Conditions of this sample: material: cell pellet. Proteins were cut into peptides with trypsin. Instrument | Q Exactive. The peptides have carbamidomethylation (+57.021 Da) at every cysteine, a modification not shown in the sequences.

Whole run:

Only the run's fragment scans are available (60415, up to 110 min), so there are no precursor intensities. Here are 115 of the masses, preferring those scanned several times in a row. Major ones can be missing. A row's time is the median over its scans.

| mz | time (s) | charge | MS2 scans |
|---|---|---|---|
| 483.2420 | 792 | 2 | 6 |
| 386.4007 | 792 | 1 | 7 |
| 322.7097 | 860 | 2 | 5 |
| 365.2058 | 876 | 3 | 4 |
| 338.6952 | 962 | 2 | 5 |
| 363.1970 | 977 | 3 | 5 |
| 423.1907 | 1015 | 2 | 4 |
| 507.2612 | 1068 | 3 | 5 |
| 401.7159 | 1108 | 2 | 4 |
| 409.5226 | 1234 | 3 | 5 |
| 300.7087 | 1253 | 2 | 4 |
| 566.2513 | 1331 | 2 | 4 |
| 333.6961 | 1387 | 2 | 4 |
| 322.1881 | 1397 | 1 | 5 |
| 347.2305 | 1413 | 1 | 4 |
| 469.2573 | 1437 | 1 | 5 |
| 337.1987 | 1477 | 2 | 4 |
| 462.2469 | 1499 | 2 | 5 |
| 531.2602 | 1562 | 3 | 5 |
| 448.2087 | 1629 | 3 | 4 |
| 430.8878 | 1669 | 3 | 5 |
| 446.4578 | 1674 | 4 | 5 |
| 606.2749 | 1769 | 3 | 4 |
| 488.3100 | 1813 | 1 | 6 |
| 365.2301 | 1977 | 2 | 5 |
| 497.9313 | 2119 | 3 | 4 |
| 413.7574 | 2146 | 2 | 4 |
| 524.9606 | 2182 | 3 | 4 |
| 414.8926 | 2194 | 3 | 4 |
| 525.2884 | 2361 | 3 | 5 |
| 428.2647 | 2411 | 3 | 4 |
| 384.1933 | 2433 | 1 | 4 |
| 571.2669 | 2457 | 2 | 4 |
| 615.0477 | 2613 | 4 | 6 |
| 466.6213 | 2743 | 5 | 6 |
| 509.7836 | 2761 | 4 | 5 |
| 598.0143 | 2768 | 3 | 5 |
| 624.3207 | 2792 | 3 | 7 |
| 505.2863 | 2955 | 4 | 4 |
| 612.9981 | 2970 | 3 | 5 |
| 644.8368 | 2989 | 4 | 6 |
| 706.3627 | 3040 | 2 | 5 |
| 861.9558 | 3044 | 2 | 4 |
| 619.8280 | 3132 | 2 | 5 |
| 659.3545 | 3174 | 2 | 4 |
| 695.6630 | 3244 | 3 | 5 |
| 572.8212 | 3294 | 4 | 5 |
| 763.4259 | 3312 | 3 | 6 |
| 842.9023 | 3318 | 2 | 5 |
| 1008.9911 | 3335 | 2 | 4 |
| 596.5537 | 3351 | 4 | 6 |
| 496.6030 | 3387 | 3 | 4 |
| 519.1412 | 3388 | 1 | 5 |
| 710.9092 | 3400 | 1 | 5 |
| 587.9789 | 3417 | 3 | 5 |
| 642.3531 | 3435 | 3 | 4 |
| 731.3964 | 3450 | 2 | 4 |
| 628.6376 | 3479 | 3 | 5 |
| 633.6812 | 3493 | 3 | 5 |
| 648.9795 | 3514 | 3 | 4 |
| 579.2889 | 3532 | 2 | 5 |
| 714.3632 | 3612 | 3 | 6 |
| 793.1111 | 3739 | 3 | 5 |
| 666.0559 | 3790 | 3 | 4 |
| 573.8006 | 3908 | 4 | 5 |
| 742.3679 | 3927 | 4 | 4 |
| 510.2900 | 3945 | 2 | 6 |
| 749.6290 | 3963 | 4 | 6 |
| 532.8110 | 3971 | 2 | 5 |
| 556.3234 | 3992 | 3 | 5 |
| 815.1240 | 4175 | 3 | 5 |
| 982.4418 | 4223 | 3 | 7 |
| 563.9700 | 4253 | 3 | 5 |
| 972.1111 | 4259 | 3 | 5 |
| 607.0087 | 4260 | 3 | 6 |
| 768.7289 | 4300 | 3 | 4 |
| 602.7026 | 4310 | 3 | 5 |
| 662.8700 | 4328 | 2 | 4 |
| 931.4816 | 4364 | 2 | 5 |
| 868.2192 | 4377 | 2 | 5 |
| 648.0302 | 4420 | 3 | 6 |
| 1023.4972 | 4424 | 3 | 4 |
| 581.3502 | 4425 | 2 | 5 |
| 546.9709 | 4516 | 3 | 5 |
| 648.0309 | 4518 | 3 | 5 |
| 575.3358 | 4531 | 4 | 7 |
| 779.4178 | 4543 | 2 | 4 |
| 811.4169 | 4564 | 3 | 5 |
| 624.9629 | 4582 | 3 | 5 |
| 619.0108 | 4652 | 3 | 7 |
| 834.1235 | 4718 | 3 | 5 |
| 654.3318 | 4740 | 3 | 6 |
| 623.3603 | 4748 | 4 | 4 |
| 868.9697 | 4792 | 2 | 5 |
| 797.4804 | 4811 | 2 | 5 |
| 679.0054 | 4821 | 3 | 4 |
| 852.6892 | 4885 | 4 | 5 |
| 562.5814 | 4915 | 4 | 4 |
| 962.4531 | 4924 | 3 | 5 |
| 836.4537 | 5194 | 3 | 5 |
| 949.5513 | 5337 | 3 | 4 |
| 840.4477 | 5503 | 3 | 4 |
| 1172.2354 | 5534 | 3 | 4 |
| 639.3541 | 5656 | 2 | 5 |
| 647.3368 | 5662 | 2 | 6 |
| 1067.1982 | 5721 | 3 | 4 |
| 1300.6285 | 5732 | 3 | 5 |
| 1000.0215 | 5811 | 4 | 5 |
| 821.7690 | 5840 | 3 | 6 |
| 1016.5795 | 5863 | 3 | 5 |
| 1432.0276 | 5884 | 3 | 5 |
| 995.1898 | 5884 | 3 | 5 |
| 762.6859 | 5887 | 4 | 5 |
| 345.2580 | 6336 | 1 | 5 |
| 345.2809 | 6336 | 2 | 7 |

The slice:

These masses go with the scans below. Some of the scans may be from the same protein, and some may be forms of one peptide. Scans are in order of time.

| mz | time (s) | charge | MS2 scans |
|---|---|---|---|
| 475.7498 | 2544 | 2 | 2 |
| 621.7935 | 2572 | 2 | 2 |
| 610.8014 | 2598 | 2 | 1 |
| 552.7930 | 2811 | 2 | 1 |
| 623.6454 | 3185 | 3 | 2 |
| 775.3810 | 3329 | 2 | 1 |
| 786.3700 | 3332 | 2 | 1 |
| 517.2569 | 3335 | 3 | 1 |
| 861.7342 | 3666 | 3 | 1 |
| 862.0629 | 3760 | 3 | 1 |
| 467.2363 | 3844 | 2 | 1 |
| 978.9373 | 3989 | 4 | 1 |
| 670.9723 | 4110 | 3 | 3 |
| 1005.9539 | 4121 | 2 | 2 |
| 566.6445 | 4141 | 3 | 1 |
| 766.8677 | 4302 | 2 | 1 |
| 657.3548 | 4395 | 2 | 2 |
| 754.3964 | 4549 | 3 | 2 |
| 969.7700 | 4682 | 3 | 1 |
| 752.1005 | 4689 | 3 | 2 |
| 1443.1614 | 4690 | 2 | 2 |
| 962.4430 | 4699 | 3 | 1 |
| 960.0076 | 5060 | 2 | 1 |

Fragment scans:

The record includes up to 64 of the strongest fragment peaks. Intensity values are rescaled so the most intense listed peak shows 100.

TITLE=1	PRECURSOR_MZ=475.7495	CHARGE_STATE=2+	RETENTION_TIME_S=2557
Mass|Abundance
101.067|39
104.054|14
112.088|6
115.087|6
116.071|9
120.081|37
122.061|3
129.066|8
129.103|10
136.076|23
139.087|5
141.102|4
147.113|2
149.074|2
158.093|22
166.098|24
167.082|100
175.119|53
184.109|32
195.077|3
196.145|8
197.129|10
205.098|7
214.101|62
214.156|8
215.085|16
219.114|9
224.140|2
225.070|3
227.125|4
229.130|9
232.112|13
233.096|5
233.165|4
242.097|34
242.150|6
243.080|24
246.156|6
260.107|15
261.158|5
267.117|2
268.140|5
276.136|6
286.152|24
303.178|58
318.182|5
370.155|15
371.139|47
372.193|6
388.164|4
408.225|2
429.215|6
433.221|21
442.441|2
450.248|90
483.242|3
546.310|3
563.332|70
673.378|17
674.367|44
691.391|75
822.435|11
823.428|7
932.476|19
Best candidate: QMQLFGAR, confident, 99%
Marked peaks:
mz,ion
104.05,Imm-M
112.09,Imm-R-NH3
120.08,Imm-F
129.07,internal-GA
158.09,y1-NH3
175.12,y1
205.10,internal-FG
214.16,internal-QL-CO
229.13,y2-NH3
232.11,a2
233.17,internal-LF-CO
242.10,b2-H2O
242.15,internal-QL
243.08,b2-NH3
246.16,y2
260.11,b2
261.16,internal-LF
276.14,internal-FGA
286.15,y3-NH3
303.18,y3
318.18,internal-LFG
370.16,b3-H2O
371.14,b3-NH3
388.16,b3
433.22,y4-NH3
450.25,y4
483.24,b4-H2O
546.31,y5-NH3
563.33,y5
674.37,y6-NH3
691.39,y6
822.44,y7

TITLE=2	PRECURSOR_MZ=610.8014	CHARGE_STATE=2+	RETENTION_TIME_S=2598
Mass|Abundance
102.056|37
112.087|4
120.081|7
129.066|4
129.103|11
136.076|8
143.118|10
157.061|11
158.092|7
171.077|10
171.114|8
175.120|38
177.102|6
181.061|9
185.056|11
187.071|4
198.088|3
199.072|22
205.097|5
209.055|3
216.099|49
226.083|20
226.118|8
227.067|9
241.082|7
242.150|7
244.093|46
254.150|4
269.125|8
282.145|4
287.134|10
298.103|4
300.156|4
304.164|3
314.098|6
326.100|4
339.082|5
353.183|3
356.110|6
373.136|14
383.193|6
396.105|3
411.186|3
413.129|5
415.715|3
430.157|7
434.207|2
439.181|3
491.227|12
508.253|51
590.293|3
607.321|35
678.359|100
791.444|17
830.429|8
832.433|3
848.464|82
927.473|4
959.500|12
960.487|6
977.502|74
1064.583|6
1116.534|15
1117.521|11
Best candidate: NEEGIAVGFER, confident, 99%
Marked peaks:
mz,ion
102.06,Imm-E
112.09,Imm-R-NH3
120.08,Imm-F
143.12,internal-GI-CO
158.09,y1-NH3
171.11,internal-GI
175.12,y1
177.10,internal-GF-CO
187.07,internal-EG
205.10,internal-GF
216.10,a2
226.08,b2-H2O
227.07,b2-NH3
242.15,internal-GIA
244.09,b2
282.15,internal-EGI-H2O
287.13,y2-NH3
300.16,internal-EGI
304.16,y2
356.11,b3-NH3
373.14,b3
413.13,b4-NH3
430.16,b4
434.21,y3-NH3
491.23,y4-NH3
508.25,y4
590.29,y5-NH3
607.32,y5
678.36,y6
791.44,y7
848.46,y8
959.50,y9-H2O
960.49,y9-NH3
977.50,y9

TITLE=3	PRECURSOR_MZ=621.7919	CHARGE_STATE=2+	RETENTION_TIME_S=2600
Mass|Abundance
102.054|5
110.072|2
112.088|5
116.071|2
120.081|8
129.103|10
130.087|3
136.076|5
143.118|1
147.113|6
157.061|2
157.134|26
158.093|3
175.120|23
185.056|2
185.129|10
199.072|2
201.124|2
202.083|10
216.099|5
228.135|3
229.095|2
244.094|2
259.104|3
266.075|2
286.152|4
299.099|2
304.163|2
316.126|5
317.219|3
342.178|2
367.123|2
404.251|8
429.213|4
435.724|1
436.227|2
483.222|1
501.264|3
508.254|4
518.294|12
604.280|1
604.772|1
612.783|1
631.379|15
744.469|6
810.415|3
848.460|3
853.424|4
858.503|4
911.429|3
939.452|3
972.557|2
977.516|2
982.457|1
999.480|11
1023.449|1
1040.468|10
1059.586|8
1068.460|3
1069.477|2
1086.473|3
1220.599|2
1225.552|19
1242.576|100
Against scan 2, the neutral mass is about 21.98 Da heavier. The peaks in common include scan 2's b2, y1, y2, y4 and y8. Shifted by that mass: scan 2's y9 to 999.48.
Best candidate: NEEGIAVGFER, carrying a sodium ion in place of a proton (+21.982 Da) at an undetermined site, probable, 90%
Marked peaks:
mz,ion
102.05,Imm-E
112.09,Imm-R-NH3
120.08,Imm-F
158.09,y1-NH3
175.12,y1
216.10,a2
244.09,b2
286.15,y2-H2O
304.16,y2
367.12,a3
508.25,y4
612.78,p-H2O++
848.46,y8
982.46,y9-NH3
999.48,y9
1040.47,a10
1068.46,b10
1242.58,p

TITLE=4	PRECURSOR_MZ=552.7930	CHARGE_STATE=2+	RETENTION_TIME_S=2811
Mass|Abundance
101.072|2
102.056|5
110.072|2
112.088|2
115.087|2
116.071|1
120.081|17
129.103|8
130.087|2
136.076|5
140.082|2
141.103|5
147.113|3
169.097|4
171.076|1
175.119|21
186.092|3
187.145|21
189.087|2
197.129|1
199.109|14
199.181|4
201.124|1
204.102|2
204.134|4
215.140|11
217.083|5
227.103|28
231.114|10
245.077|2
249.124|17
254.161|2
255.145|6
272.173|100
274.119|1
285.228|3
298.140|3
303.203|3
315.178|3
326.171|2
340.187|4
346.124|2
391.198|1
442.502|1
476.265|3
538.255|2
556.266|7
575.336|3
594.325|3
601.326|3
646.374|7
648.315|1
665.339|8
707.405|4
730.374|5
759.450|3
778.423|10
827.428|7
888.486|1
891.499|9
Best candidate: TDELAVMVAR, probable, 90%
Marked peaks:
mz,ion
102.06,Imm-E
112.09,Imm-R-NH3
175.12,y1
189.09,a2
217.08,b2
315.18,y6-NH3++
346.12,b3
476.27,y4
575.34,y5
646.37,y6
759.45,y7
888.49,y8
Probable co-eluting peptide: APEVIGSFVGK (2+, m/z 552.31): y1 147.11, b2 169.10, y2 204.13, b3 298.14, y3 303.20, y6 594.33, y7 707.41

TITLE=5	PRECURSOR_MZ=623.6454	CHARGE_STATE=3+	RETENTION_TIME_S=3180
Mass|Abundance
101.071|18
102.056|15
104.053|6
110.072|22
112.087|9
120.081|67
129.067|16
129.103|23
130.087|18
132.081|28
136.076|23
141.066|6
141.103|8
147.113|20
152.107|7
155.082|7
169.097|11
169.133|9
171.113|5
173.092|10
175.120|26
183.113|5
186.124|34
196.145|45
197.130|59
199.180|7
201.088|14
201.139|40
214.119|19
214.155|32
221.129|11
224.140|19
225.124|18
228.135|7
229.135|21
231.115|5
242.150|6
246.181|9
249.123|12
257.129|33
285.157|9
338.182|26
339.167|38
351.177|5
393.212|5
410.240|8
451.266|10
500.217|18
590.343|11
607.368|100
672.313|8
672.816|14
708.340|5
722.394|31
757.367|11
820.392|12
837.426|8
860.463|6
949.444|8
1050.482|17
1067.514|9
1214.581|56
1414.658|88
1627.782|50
Best candidate: QLNVAEFTEDDIRYR, confident, 99%
Marked peaks:
mz,ion
101.07,a1
102.06,Imm-E
112.09,Imm-R-NH3
120.08,Imm-F
136.08,Imm-Y
171.11,internal-VA
173.09,internal-AE-CO
175.12,y1
186.12,internal-NV-CO
201.09,internal-AE
214.12,internal-NV
214.16,a2
221.13,internal-FT-CO
224.14,b2-H2O
225.12,b2-NH3
228.14,internal-LN
231.12,internal-FT-H2O
242.15,b2
249.12,internal-FT
285.16,internal-NVA
338.18,y2
339.17,b3-NH3
590.34,y4-NH3
607.37,y4
672.31,y10++
722.39,y5
757.37,y12++
820.39,y6-NH3
837.43,y6
949.44,y7-NH3
1050.48,y8-NH3
1067.51,y8
1214.58,y9
1414.66,y11
1627.78,y13

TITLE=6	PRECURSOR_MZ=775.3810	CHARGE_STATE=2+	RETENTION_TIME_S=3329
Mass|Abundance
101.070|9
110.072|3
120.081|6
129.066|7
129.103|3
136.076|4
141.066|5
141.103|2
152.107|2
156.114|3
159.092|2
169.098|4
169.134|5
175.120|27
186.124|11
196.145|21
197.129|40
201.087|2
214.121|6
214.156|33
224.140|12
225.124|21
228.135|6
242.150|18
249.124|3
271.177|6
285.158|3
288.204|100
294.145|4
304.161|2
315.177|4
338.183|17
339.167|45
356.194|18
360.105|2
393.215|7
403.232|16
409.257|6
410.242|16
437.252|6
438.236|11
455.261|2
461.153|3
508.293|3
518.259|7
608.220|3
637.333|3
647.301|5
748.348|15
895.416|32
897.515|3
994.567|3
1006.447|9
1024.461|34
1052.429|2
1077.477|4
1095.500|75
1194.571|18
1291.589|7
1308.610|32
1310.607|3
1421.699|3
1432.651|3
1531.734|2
Compared with scan 5, this peptide measures about 319.17 Da lighter. The peaks in common include that scan's b2 and y1. Shifted by that mass: that scan's y4 to 288.20 (y2 here), y5 to 403.23 (y3 here), y6 to 518.26 (y4 here), y8 to 748.35 (y6 here), y9 to 895.42 (y7 here).
Best candidate: QLNVAEFTEDDIR, confident, 99%
Marked peaks:
mz,ion
101.07,a1
120.08,Imm-F
175.12,y1
186.12,internal-NV-CO
201.09,internal-AE
214.12,internal-NV
214.16,a2
224.14,b2-H2O
225.12,b2-NH3
228.14,internal-LN
242.15,b2
249.12,internal-FT
271.18,y2-NH3
285.16,internal-NVA
288.20,y2
338.18,b3-H2O
339.17,b3-NH3
356.19,b3
360.11,internal-EDD
403.23,y3
437.25,b4-H2O
438.24,b4-NH3
455.26,b4
461.15,internal-TEDD
508.29,b5-H2O
518.26,y4
637.33,b6-H2O
647.30,y5
748.35,y6
895.42,y7
1006.45,y8-H2O
1024.46,y8
1095.50,y9
1194.57,y10
1291.59,y11-NH3
1308.61,y11
1421.70,y12

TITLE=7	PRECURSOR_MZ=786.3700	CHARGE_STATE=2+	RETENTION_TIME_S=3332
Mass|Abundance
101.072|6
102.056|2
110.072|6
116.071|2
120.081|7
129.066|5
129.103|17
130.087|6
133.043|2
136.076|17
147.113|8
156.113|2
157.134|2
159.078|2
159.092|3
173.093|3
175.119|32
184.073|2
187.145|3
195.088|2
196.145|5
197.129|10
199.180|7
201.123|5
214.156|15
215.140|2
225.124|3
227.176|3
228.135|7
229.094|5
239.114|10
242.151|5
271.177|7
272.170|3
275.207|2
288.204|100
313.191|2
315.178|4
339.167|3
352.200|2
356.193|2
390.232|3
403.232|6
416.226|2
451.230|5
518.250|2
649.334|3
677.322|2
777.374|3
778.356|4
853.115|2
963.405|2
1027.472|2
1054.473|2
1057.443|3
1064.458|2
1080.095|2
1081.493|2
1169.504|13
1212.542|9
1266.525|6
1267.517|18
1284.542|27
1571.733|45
Against scan 6, this peptide measures about 21.98 Da heavier. Recurring here: scan 6's b2, b3, y1, y2, y3 and y4.
Best candidate: QLNVAEFTEDDIR plus a sodium ion in place of a proton (+21.982 Da), site not determined, probable, 90%
Marked peaks:
mz,ion
101.07,a1
102.06,Imm-E
120.08,Imm-F
175.12,y1
214.16,a2
225.12,b2-NH3
228.14,internal-LN
242.15,b2
271.18,y2-NH3
288.20,y2
339.17,b3-NH3
356.19,b3
403.23,y3
518.25,y4
677.32,b6
777.37,p-H2O++
1054.47,b9
1169.50,b10
1266.53,b11-H2O
1267.52,b11-NH3
1284.54,b11
1571.73,p

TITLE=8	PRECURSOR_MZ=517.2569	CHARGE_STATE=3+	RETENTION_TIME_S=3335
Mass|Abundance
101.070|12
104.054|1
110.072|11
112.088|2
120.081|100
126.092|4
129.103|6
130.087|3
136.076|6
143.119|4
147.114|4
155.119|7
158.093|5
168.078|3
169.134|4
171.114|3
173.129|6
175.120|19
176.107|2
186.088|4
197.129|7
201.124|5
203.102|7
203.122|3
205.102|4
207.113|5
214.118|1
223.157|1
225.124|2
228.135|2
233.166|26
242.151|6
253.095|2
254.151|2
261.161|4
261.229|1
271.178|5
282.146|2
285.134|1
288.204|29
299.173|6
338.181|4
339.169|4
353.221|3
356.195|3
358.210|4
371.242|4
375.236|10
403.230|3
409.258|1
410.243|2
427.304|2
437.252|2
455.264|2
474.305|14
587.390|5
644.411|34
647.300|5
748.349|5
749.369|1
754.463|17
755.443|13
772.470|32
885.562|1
Same neutral mass as scan 6, at another charge and at about the same time. The peaks in common include scan 6's b2, b3, b4, y1, y2, y3, y5 and y6.
Best candidate: QLNVAEFTEDDIR, confident, 99%
Marked peaks:
mz,ion
101.07,a1
112.09,Imm-R-NH3
120.08,Imm-F
143.12,internal-VA-CO
158.09,y1-NH3
171.11,internal-VA
175.12,y1
214.12,internal-NV
225.12,b2-NH3
228.14,internal-LN
242.15,b2
271.18,y2-NH3
288.20,y2
338.18,b3-H2O
339.17,b3-NH3
356.20,b3
403.23,y3
437.25,b4-H2O
455.26,b4
647.30,y5
748.35,y6
Probable co-eluting peptide: FLQGIVSLR (2+, m/z 516.82): b2 261.16, y3 375.24, y4 474.31, y5 587.39, y6 644.41, y7 772.47

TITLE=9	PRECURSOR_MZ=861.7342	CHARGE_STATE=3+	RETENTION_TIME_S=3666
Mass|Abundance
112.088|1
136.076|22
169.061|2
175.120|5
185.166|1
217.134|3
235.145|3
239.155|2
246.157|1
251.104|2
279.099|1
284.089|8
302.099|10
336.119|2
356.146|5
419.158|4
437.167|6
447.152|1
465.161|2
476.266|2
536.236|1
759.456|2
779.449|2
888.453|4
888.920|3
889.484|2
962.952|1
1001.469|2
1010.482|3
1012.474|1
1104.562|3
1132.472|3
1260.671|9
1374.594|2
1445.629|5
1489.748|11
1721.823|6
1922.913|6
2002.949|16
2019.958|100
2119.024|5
Relative to scan 4, this peptide measures about 1478.61 Da heavier. Recurring here: that scan's y1, y4 and y7.
Best candidate: EGDYVPFGNDNDRTDELAVMVAR, confident, 99%
Marked peaks:
mz,ion
112.09,Imm-R-NH3
136.08,Imm-Y
169.06,b2-H2O
175.12,y1
246.16,y2
251.10,internal-DY-CO
279.10,internal-DY
284.09,b3-H2O
302.10,b3
336.12,internal-GDY
437.17,a4
447.15,b4-H2O
465.16,b4
476.27,y4
759.46,y7
1001.47,y18-H2O++
1010.48,y18++
1104.56,y10
1260.67,y11
1489.75,y13
1922.91,y17
2002.95,y18-NH3
2019.96,y18
2119.02,y19

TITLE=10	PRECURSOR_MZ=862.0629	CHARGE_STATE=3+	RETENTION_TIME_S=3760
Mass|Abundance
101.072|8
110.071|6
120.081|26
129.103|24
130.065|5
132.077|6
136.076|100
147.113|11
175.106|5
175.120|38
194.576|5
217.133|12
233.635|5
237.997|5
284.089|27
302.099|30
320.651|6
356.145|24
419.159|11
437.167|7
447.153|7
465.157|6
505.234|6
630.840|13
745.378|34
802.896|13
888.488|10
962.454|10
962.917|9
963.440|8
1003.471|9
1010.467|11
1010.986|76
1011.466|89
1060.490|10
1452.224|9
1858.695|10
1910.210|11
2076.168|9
Compared with scan 9, the neutral mass is about 0.99 Da heavier. The peaks in common include scan 9's b3, b4 and y1. Moved by the same mass, divided by the ion's charge: that scan's y18++ to 1010.99.
Best candidate: EGDYVPFGN(+0.98)DNDRTDELAVMVAR, probable, 85%
Marked peaks:
mz,ion
120.08,Imm-F
136.08,Imm-Y
175.12,y1
284.09,b3-H2O
302.10,b3
437.17,a4
447.15,b4-H2O
465.16,b4
630.84,y11++
745.38,y13++
802.90,y14++
888.49,y8
962.45,y17++
1010.99,y18++
1060.49,y19++

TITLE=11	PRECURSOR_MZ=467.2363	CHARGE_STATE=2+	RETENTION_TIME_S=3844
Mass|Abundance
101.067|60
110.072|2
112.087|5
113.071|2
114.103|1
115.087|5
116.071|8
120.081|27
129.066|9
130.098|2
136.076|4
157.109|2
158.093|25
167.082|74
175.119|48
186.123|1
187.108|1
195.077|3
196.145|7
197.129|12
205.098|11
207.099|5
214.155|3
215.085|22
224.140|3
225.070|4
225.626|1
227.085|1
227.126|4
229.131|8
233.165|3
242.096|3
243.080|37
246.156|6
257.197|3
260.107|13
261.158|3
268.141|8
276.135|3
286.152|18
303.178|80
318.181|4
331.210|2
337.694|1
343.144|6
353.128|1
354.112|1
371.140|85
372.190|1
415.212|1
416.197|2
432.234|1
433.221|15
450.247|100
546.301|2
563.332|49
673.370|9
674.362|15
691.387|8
Relative to scan 1, this peptide measures about 17.03 Da lighter. Shared peaks include scan 1's y1, y2, y3, y4, y5 and y6. Moved by the same mass: scan 1's b2 to 243.08, b3 to 371.14.
Best candidate: (-17.03)-QMQLFGAR, confident, 99%
Marked peaks:
mz,ion
112.09,Imm-R-NH3
120.08,Imm-F
129.07,internal-GA
157.11,y1-H2O
158.09,y1-NH3
175.12,y1
205.10,internal-FG
215.09,a2
225.07,b2-H2O
225.63,y4++
229.13,y2-NH3
233.17,internal-LF-CO
243.08,b2
246.16,y2
260.11,internal-MQ
261.16,internal-LF
276.14,internal-FGA
286.15,y3-NH3
303.18,y3
318.18,internal-LFG
343.14,a3
353.13,b3-H2O
354.11,b3-NH3
371.14,b3
432.23,y4-H2O
433.22,y4-NH3
450.25,y4
546.30,y5-NH3
563.33,y5
674.36,y6-NH3
691.39,y6

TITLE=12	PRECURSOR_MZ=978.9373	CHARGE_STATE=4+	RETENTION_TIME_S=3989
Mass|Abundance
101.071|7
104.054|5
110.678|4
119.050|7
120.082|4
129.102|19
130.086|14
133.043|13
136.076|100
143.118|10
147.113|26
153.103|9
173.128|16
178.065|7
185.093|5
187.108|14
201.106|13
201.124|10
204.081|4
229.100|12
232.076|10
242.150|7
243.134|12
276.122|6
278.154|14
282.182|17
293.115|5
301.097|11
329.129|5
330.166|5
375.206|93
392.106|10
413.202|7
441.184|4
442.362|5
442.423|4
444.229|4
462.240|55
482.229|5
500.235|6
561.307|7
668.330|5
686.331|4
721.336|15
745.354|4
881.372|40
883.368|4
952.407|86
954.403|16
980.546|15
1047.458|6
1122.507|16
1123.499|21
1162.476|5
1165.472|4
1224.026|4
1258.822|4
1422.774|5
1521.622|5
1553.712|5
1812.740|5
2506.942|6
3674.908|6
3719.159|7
Best candidate: VSIETSSIQYENDDLMRPDFGDDYGIACCVSPMK, probable, 90%
Marked peaks:
mz,ion
101.07,Imm-Q
104.05,Imm-M
120.08,Imm-F
129.10,y1-H2O
130.09,y1-NH3
133.04,Imm-C(cam)
136.08,Imm-Y
147.11,y1
173.13,internal-SI-CO
185.09,internal-SP
187.11,b2
201.11,internal-PM-CO
201.12,internal-SI
204.08,internal-AC-CO
229.10,internal-PM
232.08,internal-AC
242.15,internal-IQ
243.13,internal-IE
276.12,internal-TSS
278.15,y2
282.18,b3-H2O
293.12,internal-YE
330.17,internal-SIE
375.21,y3
392.11,internal-ACC
441.18,y7++
444.23,y4-H2O
462.24,y4
561.31,y5
686.33,b7-H2O
721.34,y6
881.37,y7
952.41,y8
1122.51,y10
1224.03,y21++

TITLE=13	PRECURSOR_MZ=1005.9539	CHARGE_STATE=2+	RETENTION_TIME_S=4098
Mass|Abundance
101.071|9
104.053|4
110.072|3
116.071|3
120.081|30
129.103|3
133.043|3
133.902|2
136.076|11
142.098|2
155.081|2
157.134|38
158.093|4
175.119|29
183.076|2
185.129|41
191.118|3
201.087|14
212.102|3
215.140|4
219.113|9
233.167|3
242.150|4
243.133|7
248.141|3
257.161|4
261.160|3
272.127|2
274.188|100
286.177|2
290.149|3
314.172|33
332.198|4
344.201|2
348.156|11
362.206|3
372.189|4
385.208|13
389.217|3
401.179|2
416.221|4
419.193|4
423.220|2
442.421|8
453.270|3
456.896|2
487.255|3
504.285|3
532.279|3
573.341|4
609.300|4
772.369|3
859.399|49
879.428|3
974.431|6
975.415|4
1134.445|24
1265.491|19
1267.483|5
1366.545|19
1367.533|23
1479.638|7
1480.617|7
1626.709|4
Best candidate: ALEAFLTMCDSYGYDVR, confident, 99%
Marked peaks:
mz,ion
104.05,Imm-M
120.08,Imm-F
133.04,Imm-C(cam)
136.08,Imm-Y
157.13,a2
158.09,y1-NH3
175.12,y1
183.08,internal-EA-H2O
185.13,b2
191.12,internal-AF-CO
201.09,internal-EA
215.14,internal-LT
219.11,internal-AF
233.17,internal-FL-CO
243.13,internal-LE
257.16,y2-NH3
261.16,internal-FL
274.19,y2
286.18,a3
314.17,b3
332.20,internal-AFL
348.16,internal-EAF
362.21,internal-FLT
372.19,y3-NH3
385.21,b4
389.22,y3
504.29,a5
532.28,b5
609.30,y5
772.37,y6
859.40,y7
974.43,y8
1134.45,y9
1265.49,y10
1366.55,y11
1479.64,y12
1626.71,y13

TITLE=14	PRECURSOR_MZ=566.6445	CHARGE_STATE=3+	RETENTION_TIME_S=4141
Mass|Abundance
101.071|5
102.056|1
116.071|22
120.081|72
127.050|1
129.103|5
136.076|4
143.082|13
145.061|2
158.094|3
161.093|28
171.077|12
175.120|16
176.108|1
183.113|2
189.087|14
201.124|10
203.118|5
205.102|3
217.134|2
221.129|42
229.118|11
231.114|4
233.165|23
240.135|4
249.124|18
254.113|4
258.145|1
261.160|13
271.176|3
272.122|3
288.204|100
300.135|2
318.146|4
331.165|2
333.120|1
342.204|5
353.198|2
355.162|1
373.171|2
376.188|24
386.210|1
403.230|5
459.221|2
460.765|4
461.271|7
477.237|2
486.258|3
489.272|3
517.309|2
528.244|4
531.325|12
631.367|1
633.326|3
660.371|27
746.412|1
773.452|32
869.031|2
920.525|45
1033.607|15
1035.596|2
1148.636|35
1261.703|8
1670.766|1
Best candidate: TSTFLDIFIEKDIR, confident, 99%
Marked peaks:
mz,ion
102.06,Imm-E
120.08,Imm-F
158.09,y1-NH3
161.09,a2
171.08,b2-H2O
175.12,y1
189.09,b2
201.12,internal-LD-CO
221.13,internal-TF-CO
229.12,internal-LD
231.11,internal-TF-H2O
233.17,internal-FL-CO
240.14,internal-EK-H2O
249.12,internal-TF
258.15,internal-EK
261.16,internal-FL
271.18,y2-NH3
272.12,b3-H2O
288.20,y2
342.20,internal-LDI
355.16,internal-EKD-H2O
373.17,internal-EKD
376.19,internal-FLD
386.21,y3-NH3
403.23,y3
460.77,y7++
477.24,internal-TFLD
486.26,internal-IEKD
489.27,internal-FLDI
517.31,y8++
531.33,y4
631.37,y10++
660.37,y5
746.41,y12-H2O++
773.45,y6
920.53,y7
1033.61,y8
1148.64,y9
1261.70,y10

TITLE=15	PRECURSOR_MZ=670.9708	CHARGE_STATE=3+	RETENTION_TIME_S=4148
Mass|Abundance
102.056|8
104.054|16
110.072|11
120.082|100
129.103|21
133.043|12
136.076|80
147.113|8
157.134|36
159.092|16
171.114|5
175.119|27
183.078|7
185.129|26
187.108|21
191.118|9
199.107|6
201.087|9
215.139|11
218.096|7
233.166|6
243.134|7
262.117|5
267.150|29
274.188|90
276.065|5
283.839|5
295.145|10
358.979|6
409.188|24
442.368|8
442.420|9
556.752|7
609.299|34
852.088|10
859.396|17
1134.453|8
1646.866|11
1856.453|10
Same neutral mass as scan 13, in a different charge state. The peaks in common include scan 13's b2, y1, y2, y5, y7 and y9.
Best candidate: ALEAFLTMCDSYGYDVR, probable, 90%
Marked peaks:
mz,ion
102.06,Imm-E
104.05,Imm-M
120.08,Imm-F
133.04,Imm-C(cam)
136.08,Imm-Y
157.13,a2
175.12,y1
183.08,internal-EA-H2O
185.13,b2
201.09,internal-EA
215.14,internal-LT
243.13,internal-LE
274.19,y2
276.07,internal-CD
609.30,y5
859.40,y7
1134.45,y9

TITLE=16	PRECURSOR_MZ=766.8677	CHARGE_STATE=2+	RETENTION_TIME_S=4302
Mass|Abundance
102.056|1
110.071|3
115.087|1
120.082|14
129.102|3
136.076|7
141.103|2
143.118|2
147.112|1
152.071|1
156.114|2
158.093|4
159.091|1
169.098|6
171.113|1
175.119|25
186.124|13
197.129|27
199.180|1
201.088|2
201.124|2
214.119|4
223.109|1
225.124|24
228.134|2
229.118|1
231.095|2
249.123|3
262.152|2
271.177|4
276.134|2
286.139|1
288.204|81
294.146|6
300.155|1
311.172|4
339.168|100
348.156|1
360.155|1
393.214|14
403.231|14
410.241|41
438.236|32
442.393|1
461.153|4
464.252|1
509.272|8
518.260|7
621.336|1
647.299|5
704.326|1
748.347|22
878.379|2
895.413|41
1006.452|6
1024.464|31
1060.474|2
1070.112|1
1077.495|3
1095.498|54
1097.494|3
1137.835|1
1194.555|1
Compared with scan 6, this peptide measures about 17.03 Da lighter. Recurring here: that scan's y3, y4, y5, y6, y7, y8, y9 and y10. Moved by the same mass: scan 6's b2 to 225.12, b3 to 339.17, b4 to 438.24.
Best candidate: (-17.03)-QLNVAEFTEDDIR, confident, 99%
Marked peaks:
mz,ion
102.06,Imm-E
120.08,Imm-F
143.12,internal-VA-CO
158.09,y1-NH3
171.11,internal-VA
175.12,y1
186.12,internal-NV-CO
197.13,a2
201.09,internal-AE
201.12,internal-DI-CO
214.12,internal-NV
225.12,b2
228.13,internal-LN
229.12,internal-DI
249.12,internal-FT
271.18,y2-NH3
288.20,y2
300.16,internal-VAE
311.17,a3
339.17,b3
348.16,internal-AEF
403.23,y3
410.24,a4
438.24,b4
461.15,internal-TEDD
509.27,b5
518.26,y4
647.30,y5
748.35,y6
895.41,y7
1006.45,y8-H2O
1024.46,y8
1077.50,y9-H2O
1095.50,y9
1194.56,y10

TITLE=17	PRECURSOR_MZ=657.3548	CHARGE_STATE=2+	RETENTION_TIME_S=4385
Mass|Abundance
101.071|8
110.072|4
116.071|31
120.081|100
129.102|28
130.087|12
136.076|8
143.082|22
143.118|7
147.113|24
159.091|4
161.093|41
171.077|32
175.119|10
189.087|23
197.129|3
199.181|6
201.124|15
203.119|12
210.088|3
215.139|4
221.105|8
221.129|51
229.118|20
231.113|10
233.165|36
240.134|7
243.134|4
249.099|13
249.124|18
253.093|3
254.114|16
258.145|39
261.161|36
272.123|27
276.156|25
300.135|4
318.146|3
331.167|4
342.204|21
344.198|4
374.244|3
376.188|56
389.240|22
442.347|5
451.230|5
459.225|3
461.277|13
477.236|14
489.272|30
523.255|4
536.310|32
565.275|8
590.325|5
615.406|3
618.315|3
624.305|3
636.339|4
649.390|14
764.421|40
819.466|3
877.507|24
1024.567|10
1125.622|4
Relative to scan 14, this peptide measures about 384.22 Da lighter. Shared peaks include that scan's b2. Shifted by that mass: that scan's y4 to 147.11 (y1 here), y5 to 276.16 (y2 here), y6 to 389.24 (y3 here), y7 to 536.31 (y4 here), y8 to 649.39 (y5 here).
Best candidate: TSTFLDIFIEK, confident, 99%
Marked peaks:
mz,ion
120.08,Imm-F
129.10,y1-H2O
130.09,y1-NH3
147.11,y1
161.09,a2
171.08,b2-H2O
189.09,b2
201.12,internal-LD-CO
215.14,internal-IE-CO
221.13,internal-TF-CO
229.12,internal-LD
231.11,internal-TF-H2O
233.17,internal-FL-CO
243.13,internal-IE
249.12,internal-TF
258.15,y2-H2O
261.16,internal-FL
272.12,b3-H2O
276.16,y2
342.20,internal-LDI
374.24,internal-IFI
376.19,internal-FLD
389.24,y3
477.24,internal-TFLD
489.27,internal-FLDI
536.31,y4
649.39,y5
764.42,y6
877.51,y7
1024.57,y8
1125.62,y9

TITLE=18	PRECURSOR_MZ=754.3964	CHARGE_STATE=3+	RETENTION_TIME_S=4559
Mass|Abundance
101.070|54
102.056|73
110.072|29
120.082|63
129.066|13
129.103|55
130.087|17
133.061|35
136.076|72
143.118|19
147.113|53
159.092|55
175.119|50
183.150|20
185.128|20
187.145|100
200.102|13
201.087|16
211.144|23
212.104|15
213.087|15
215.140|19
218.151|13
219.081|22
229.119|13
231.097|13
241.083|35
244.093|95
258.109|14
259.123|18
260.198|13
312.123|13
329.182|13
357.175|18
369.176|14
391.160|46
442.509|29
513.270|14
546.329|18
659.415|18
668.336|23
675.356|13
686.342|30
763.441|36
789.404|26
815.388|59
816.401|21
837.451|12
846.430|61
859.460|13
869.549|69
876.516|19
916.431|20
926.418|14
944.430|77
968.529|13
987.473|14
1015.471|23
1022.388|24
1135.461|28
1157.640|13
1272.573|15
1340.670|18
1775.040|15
Best candidate: EGRLTEEEAQELIDQFIIK, confident, 99%
Marked peaks:
mz,ion
101.07,Imm-Q
102.06,a1
120.08,Imm-F
129.10,y1-H2O
130.09,y1-NH3
147.11,y1
187.15,y3++
260.20,y2
357.18,internal-IDQ
391.16,internal-DQF
668.34,b6-H2O
686.34,b6
763.44,y6
815.39,b7
876.52,y7
926.42,b8-H2O
944.43,b8
987.47,a9
1015.47,b9
1272.57,b11

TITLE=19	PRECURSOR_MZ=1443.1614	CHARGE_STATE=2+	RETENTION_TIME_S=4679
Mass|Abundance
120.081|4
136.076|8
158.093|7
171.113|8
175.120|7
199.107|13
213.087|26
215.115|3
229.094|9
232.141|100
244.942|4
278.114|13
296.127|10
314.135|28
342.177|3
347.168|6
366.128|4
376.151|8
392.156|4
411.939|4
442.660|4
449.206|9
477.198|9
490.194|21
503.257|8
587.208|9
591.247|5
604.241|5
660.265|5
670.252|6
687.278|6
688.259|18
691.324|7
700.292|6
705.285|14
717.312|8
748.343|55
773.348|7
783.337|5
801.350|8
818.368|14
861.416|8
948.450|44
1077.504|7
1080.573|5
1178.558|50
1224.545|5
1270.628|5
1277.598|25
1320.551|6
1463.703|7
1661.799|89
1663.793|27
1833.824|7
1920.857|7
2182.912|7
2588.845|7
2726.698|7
Best candidate: TPDYNNLFSGDPTWVTESIGGMGVDGR, confident, 99%
Marked peaks:
mz,ion
120.08,Imm-F
136.08,Imm-Y
158.09,y1-NH3
171.11,a2
175.12,y1
199.11,b2
213.09,internal-PD
215.12,y2-NH3
229.09,internal-NN
232.14,y2
278.11,internal-YN
296.13,b3-H2O
314.14,b3
342.18,internal-NNL
347.17,y3
376.15,internal-PDY
392.16,internal-YNN
449.21,a4
477.20,b4
490.19,internal-PDYN
503.26,y5
591.25,b5
604.24,internal-PDYNN
687.28,b6-H2O
688.26,b6-NH3
691.32,y7
705.29,b6
748.34,y8
801.35,b7-NH3
818.37,b7
861.42,y9
948.45,y10
1077.50,y11
1178.56,y12
1277.60,y13
1463.70,y14
1661.80,y16
1833.82,y18
1920.86,y19

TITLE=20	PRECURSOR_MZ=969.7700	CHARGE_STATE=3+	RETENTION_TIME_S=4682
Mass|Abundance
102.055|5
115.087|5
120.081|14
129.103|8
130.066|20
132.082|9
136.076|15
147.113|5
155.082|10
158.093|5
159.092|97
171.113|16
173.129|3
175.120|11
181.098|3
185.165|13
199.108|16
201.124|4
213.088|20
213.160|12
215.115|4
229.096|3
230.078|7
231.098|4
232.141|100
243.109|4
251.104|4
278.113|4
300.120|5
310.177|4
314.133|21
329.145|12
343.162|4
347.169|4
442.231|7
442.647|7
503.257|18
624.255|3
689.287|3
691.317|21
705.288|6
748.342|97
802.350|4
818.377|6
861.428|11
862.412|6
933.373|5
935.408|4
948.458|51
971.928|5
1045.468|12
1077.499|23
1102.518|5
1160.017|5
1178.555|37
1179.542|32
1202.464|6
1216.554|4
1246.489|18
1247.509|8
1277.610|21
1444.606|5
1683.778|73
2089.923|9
Compared with scan 19, this peptide measures about 21.98 Da heavier. Recurring here: that scan's y5, y7, y8, y9, y10, y11, y12 and y13.
Best candidate: TPDYNNLFSGDPTWVTESIGGMGVDGR, carrying a sodium ion in place of a proton (+21.982 Da) at an undetermined site, probable, 90%
Marked peaks:
mz,ion
102.06,Imm-E
120.08,Imm-F
136.08,Imm-Y
158.09,y1-NH3
159.09,Imm-W
171.11,a2
173.13,internal-VT-CO
175.12,y1
181.10,b2-H2O
199.11,b2
201.12,internal-VT
213.09,internal-PD
215.12,y2-NH3
229.10,internal-NN
231.10,internal-TE
232.14,y2
278.11,internal-YN
314.13,b3
329.15,internal-GVDG
347.17,y3
503.26,y5
691.32,y7
705.29,b6
748.34,y8
818.38,b7
861.43,y9
948.46,y10
971.93,y19++
1045.47,y20++
1077.50,y11
1178.56,y12
1246.49,b11
1277.61,y13
1444.61,b13
2089.92,y20

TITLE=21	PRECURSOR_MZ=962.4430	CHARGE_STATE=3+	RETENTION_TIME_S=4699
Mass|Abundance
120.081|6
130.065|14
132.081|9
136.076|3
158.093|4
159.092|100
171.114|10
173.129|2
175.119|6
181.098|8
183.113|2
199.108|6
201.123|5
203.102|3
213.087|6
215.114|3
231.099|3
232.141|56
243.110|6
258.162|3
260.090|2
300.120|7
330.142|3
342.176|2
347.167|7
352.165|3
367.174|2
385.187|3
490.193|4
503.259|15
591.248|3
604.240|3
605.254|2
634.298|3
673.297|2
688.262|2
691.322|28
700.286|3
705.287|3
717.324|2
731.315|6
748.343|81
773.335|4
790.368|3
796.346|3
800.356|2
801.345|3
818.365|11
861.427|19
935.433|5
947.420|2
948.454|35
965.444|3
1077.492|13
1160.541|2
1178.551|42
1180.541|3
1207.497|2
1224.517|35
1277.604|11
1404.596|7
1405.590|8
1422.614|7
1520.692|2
The same neutral mass as scan 19, at another charge and at about the same time. The peaks in common include scan 19's y5, y7, y8, y9, y10, y11, y12 and y13.
Best candidate: TPDYNNLFSGDPTWVTESIGGMGVDGR, confident, 99%
Marked peaks:
mz,ion
120.08,Imm-F
136.08,Imm-Y
158.09,y1-NH3
159.09,Imm-W
171.11,a2
173.13,internal-VT-CO
175.12,y1
181.10,b2-H2O
183.11,internal-VT-H2O
199.11,b2
201.12,internal-VT
203.10,internal-TE-CO
213.09,internal-PD
215.11,y2-NH3
231.10,internal-TE
232.14,y2
260.09,internal-SGD
330.14,y3-NH3
342.18,internal-NNL
347.17,y3
367.17,internal-PTW-H2O
385.19,internal-PTW
490.19,internal-PDYN
503.26,y5
591.25,b5
604.24,internal-PDYNN
634.30,y6
688.26,b6-NH3
691.32,y7
705.29,b6
717.32,internal-PDYNNL
731.32,y8-NH3
748.34,y8
800.36,b7-H2O
801.35,b7-NH3
818.37,b7
861.43,y9
947.42,b8-H2O
948.45,y10
965.44,b8
1077.49,y11
1160.54,y12-H2O
1178.55,y12
1207.50,b11-NH3
1224.52,b11
1277.60,y13
1404.60,b13-H2O
1405.59,b13-NH3
1422.61,b13

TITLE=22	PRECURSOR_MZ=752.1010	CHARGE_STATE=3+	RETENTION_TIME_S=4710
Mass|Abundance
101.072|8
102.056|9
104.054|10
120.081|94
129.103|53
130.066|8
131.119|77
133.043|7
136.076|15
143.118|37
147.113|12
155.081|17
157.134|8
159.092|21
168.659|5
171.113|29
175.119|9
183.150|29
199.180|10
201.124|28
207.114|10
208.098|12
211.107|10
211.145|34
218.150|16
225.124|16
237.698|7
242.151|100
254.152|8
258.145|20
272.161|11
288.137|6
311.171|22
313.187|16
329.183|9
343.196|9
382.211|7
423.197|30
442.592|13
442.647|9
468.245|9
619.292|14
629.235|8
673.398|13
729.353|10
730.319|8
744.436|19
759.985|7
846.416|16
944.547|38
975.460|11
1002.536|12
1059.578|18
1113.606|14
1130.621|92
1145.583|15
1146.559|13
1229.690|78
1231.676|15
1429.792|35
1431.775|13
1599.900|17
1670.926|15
Best candidate: IQATGIAGLSIVADSLAAIRDAK, confident, 99%
Marked peaks:
mz,ion
101.07,Imm-Q
129.10,y1-H2O
147.11,y1
201.12,y2-NH3
218.15,y2
225.12,b2-NH3
242.15,b2
254.15,internal-TGI-H2O
258.15,internal-GLS
272.16,internal-TGI
313.19,b3
329.18,internal-AGLS
343.20,internal-ATGI
673.40,y6
744.44,y7
944.55,y9
1059.58,y10
1113.61,y11-NH3
1130.62,y11
1229.69,y12
1429.79,y14
1599.90,y16
1670.93,y17

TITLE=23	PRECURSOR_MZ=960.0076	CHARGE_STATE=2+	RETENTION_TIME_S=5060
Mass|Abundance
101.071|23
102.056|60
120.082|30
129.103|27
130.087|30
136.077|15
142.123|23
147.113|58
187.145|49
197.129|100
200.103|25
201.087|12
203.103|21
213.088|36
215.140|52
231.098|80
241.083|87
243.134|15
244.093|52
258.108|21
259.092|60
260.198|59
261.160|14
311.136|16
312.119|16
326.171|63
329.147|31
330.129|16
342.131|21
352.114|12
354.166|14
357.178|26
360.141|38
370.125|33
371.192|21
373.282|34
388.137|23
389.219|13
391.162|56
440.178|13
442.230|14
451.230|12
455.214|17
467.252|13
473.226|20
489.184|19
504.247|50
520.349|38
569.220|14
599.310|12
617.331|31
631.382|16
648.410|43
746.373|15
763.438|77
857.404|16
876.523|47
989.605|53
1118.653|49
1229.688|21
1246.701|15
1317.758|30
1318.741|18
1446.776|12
Relative to scan 18, the neutral mass is about 342.17 Da lighter. The peaks in common include scan 18's y1, y2, y6 and y7. Shifted by that mass: that scan's b7 to 473.23 (b4 here).
Best candidate: LTEEEAQELIDQFIIK, confident, 99%
Marked peaks:
mz,ion
101.07,Imm-Q
102.06,Imm-E
120.08,Imm-F
129.10,y1-H2O
130.09,y1-NH3
147.11,y1
187.15,a2
197.13,b2-H2O
200.10,internal-AQ
201.09,internal-EA
203.10,internal-TE-CO
213.09,internal-TE-H2O
215.14,b2
231.10,internal-TE
241.08,internal-EE-H2O
243.13,internal-EL
244.09,internal-DQ
258.11,internal-QE
259.09,internal-EE
260.20,y2
261.16,internal-FI
311.14,internal-EAQ-H2O
312.12,internal-EEA-H2O
326.17,b3-H2O
329.15,internal-EAQ
330.13,internal-EEA
342.13,internal-TEE-H2O
357.18,internal-IDQ
360.14,internal-TEE
370.13,internal-EEE-H2O
371.19,internal-QEL
373.28,y3
388.14,internal-EEE
389.22,internal-QFI
391.16,internal-DQF
442.23,internal-AQEL
455.21,b4-H2O
473.23,b4
489.18,internal-TEEE
504.25,internal-IDQF
520.35,y4
631.38,y5-NH3
648.41,y5
763.44,y6
876.52,y7
989.61,y8
1118.65,y9
1229.69,y10-NH3
1246.70,y10
1446.78,y12

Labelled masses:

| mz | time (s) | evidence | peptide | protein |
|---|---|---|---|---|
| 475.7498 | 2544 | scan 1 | QMQLFGAR | pflB |
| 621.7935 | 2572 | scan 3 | NEEGIAVGFER with a sodium ion in place of a proton (+21.982 Da); the site is not settled | pflB |
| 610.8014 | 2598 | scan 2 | NEEGIAVGFER | pflB |
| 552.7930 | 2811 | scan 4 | TDELAVMVAR | pflB |
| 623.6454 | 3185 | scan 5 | QLNVAEFTEDDIRYR | pflB |
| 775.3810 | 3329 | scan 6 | QLNVAEFTEDDIR | pflB |
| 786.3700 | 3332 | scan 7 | QLNVAEFTEDDIR plus a sodium ion in place of a proton (+21.982 Da), site not determined | pflB |
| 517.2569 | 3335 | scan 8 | QLNVAEFTEDDIR | pflB |
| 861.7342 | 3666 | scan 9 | EGDYVPFGNDNDRTDELAVMVAR | pflB |
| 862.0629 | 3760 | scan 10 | EGDYVPFGN(+0.98)DNDRTDELAVMVAR | pflB |
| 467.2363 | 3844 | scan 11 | (-17.03)-QMQLFGAR | pflB |
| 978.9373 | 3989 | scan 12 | VSIETSSIQYENDDLMRPDFGDDYGIACCVSPMK | pflB |
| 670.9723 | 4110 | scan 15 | ALEAFLTMCDSYGYDVR | pflB |
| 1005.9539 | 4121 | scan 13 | ALEAFLTMCDSYGYDVR | pflB |
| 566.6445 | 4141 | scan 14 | TSTFLDIFIEKDIR | pflB |
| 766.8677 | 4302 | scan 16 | (-17.03)-QLNVAEFTEDDIR | pflB |
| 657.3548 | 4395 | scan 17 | TSTFLDIFIEK | pflB |
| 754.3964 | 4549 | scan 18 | EGRLTEEEAQELIDQFIIK | pflB |
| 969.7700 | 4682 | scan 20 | TPDYNNLFSGDPTWVTESIGGMGVDGR, carrying a sodium ion in place of a proton (+21.982 Da) at an undetermined site | pflB |
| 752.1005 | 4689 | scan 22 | IQATGIAGLSIVADSLAAIRDAK | pflB |
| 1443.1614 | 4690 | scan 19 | TPDYNNLFSGDPTWVTESIGGMGVDGR | pflB |
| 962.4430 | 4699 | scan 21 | TPDYNNLFSGDPTWVTESIGGMGVDGR | pflB |
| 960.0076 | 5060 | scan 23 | LTEEEAQELIDQFIIK | pflB |

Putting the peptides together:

- Scans 1, 2, 3, 4, 5, 6, 7, 8, 9, 10, 11, 12, 13, 14, 15, 16, 17, 18, 19, 20, 21, 22 and 23: 14 peptides of Formate acetyltransferase (pflB, A0AAE6IX37, Treponema phagedenis). These scans cover residues 198-212, 221-237, 271-303, 312-338, 382-415, 419-426, 512-534 and 540-573 of its 746 residues.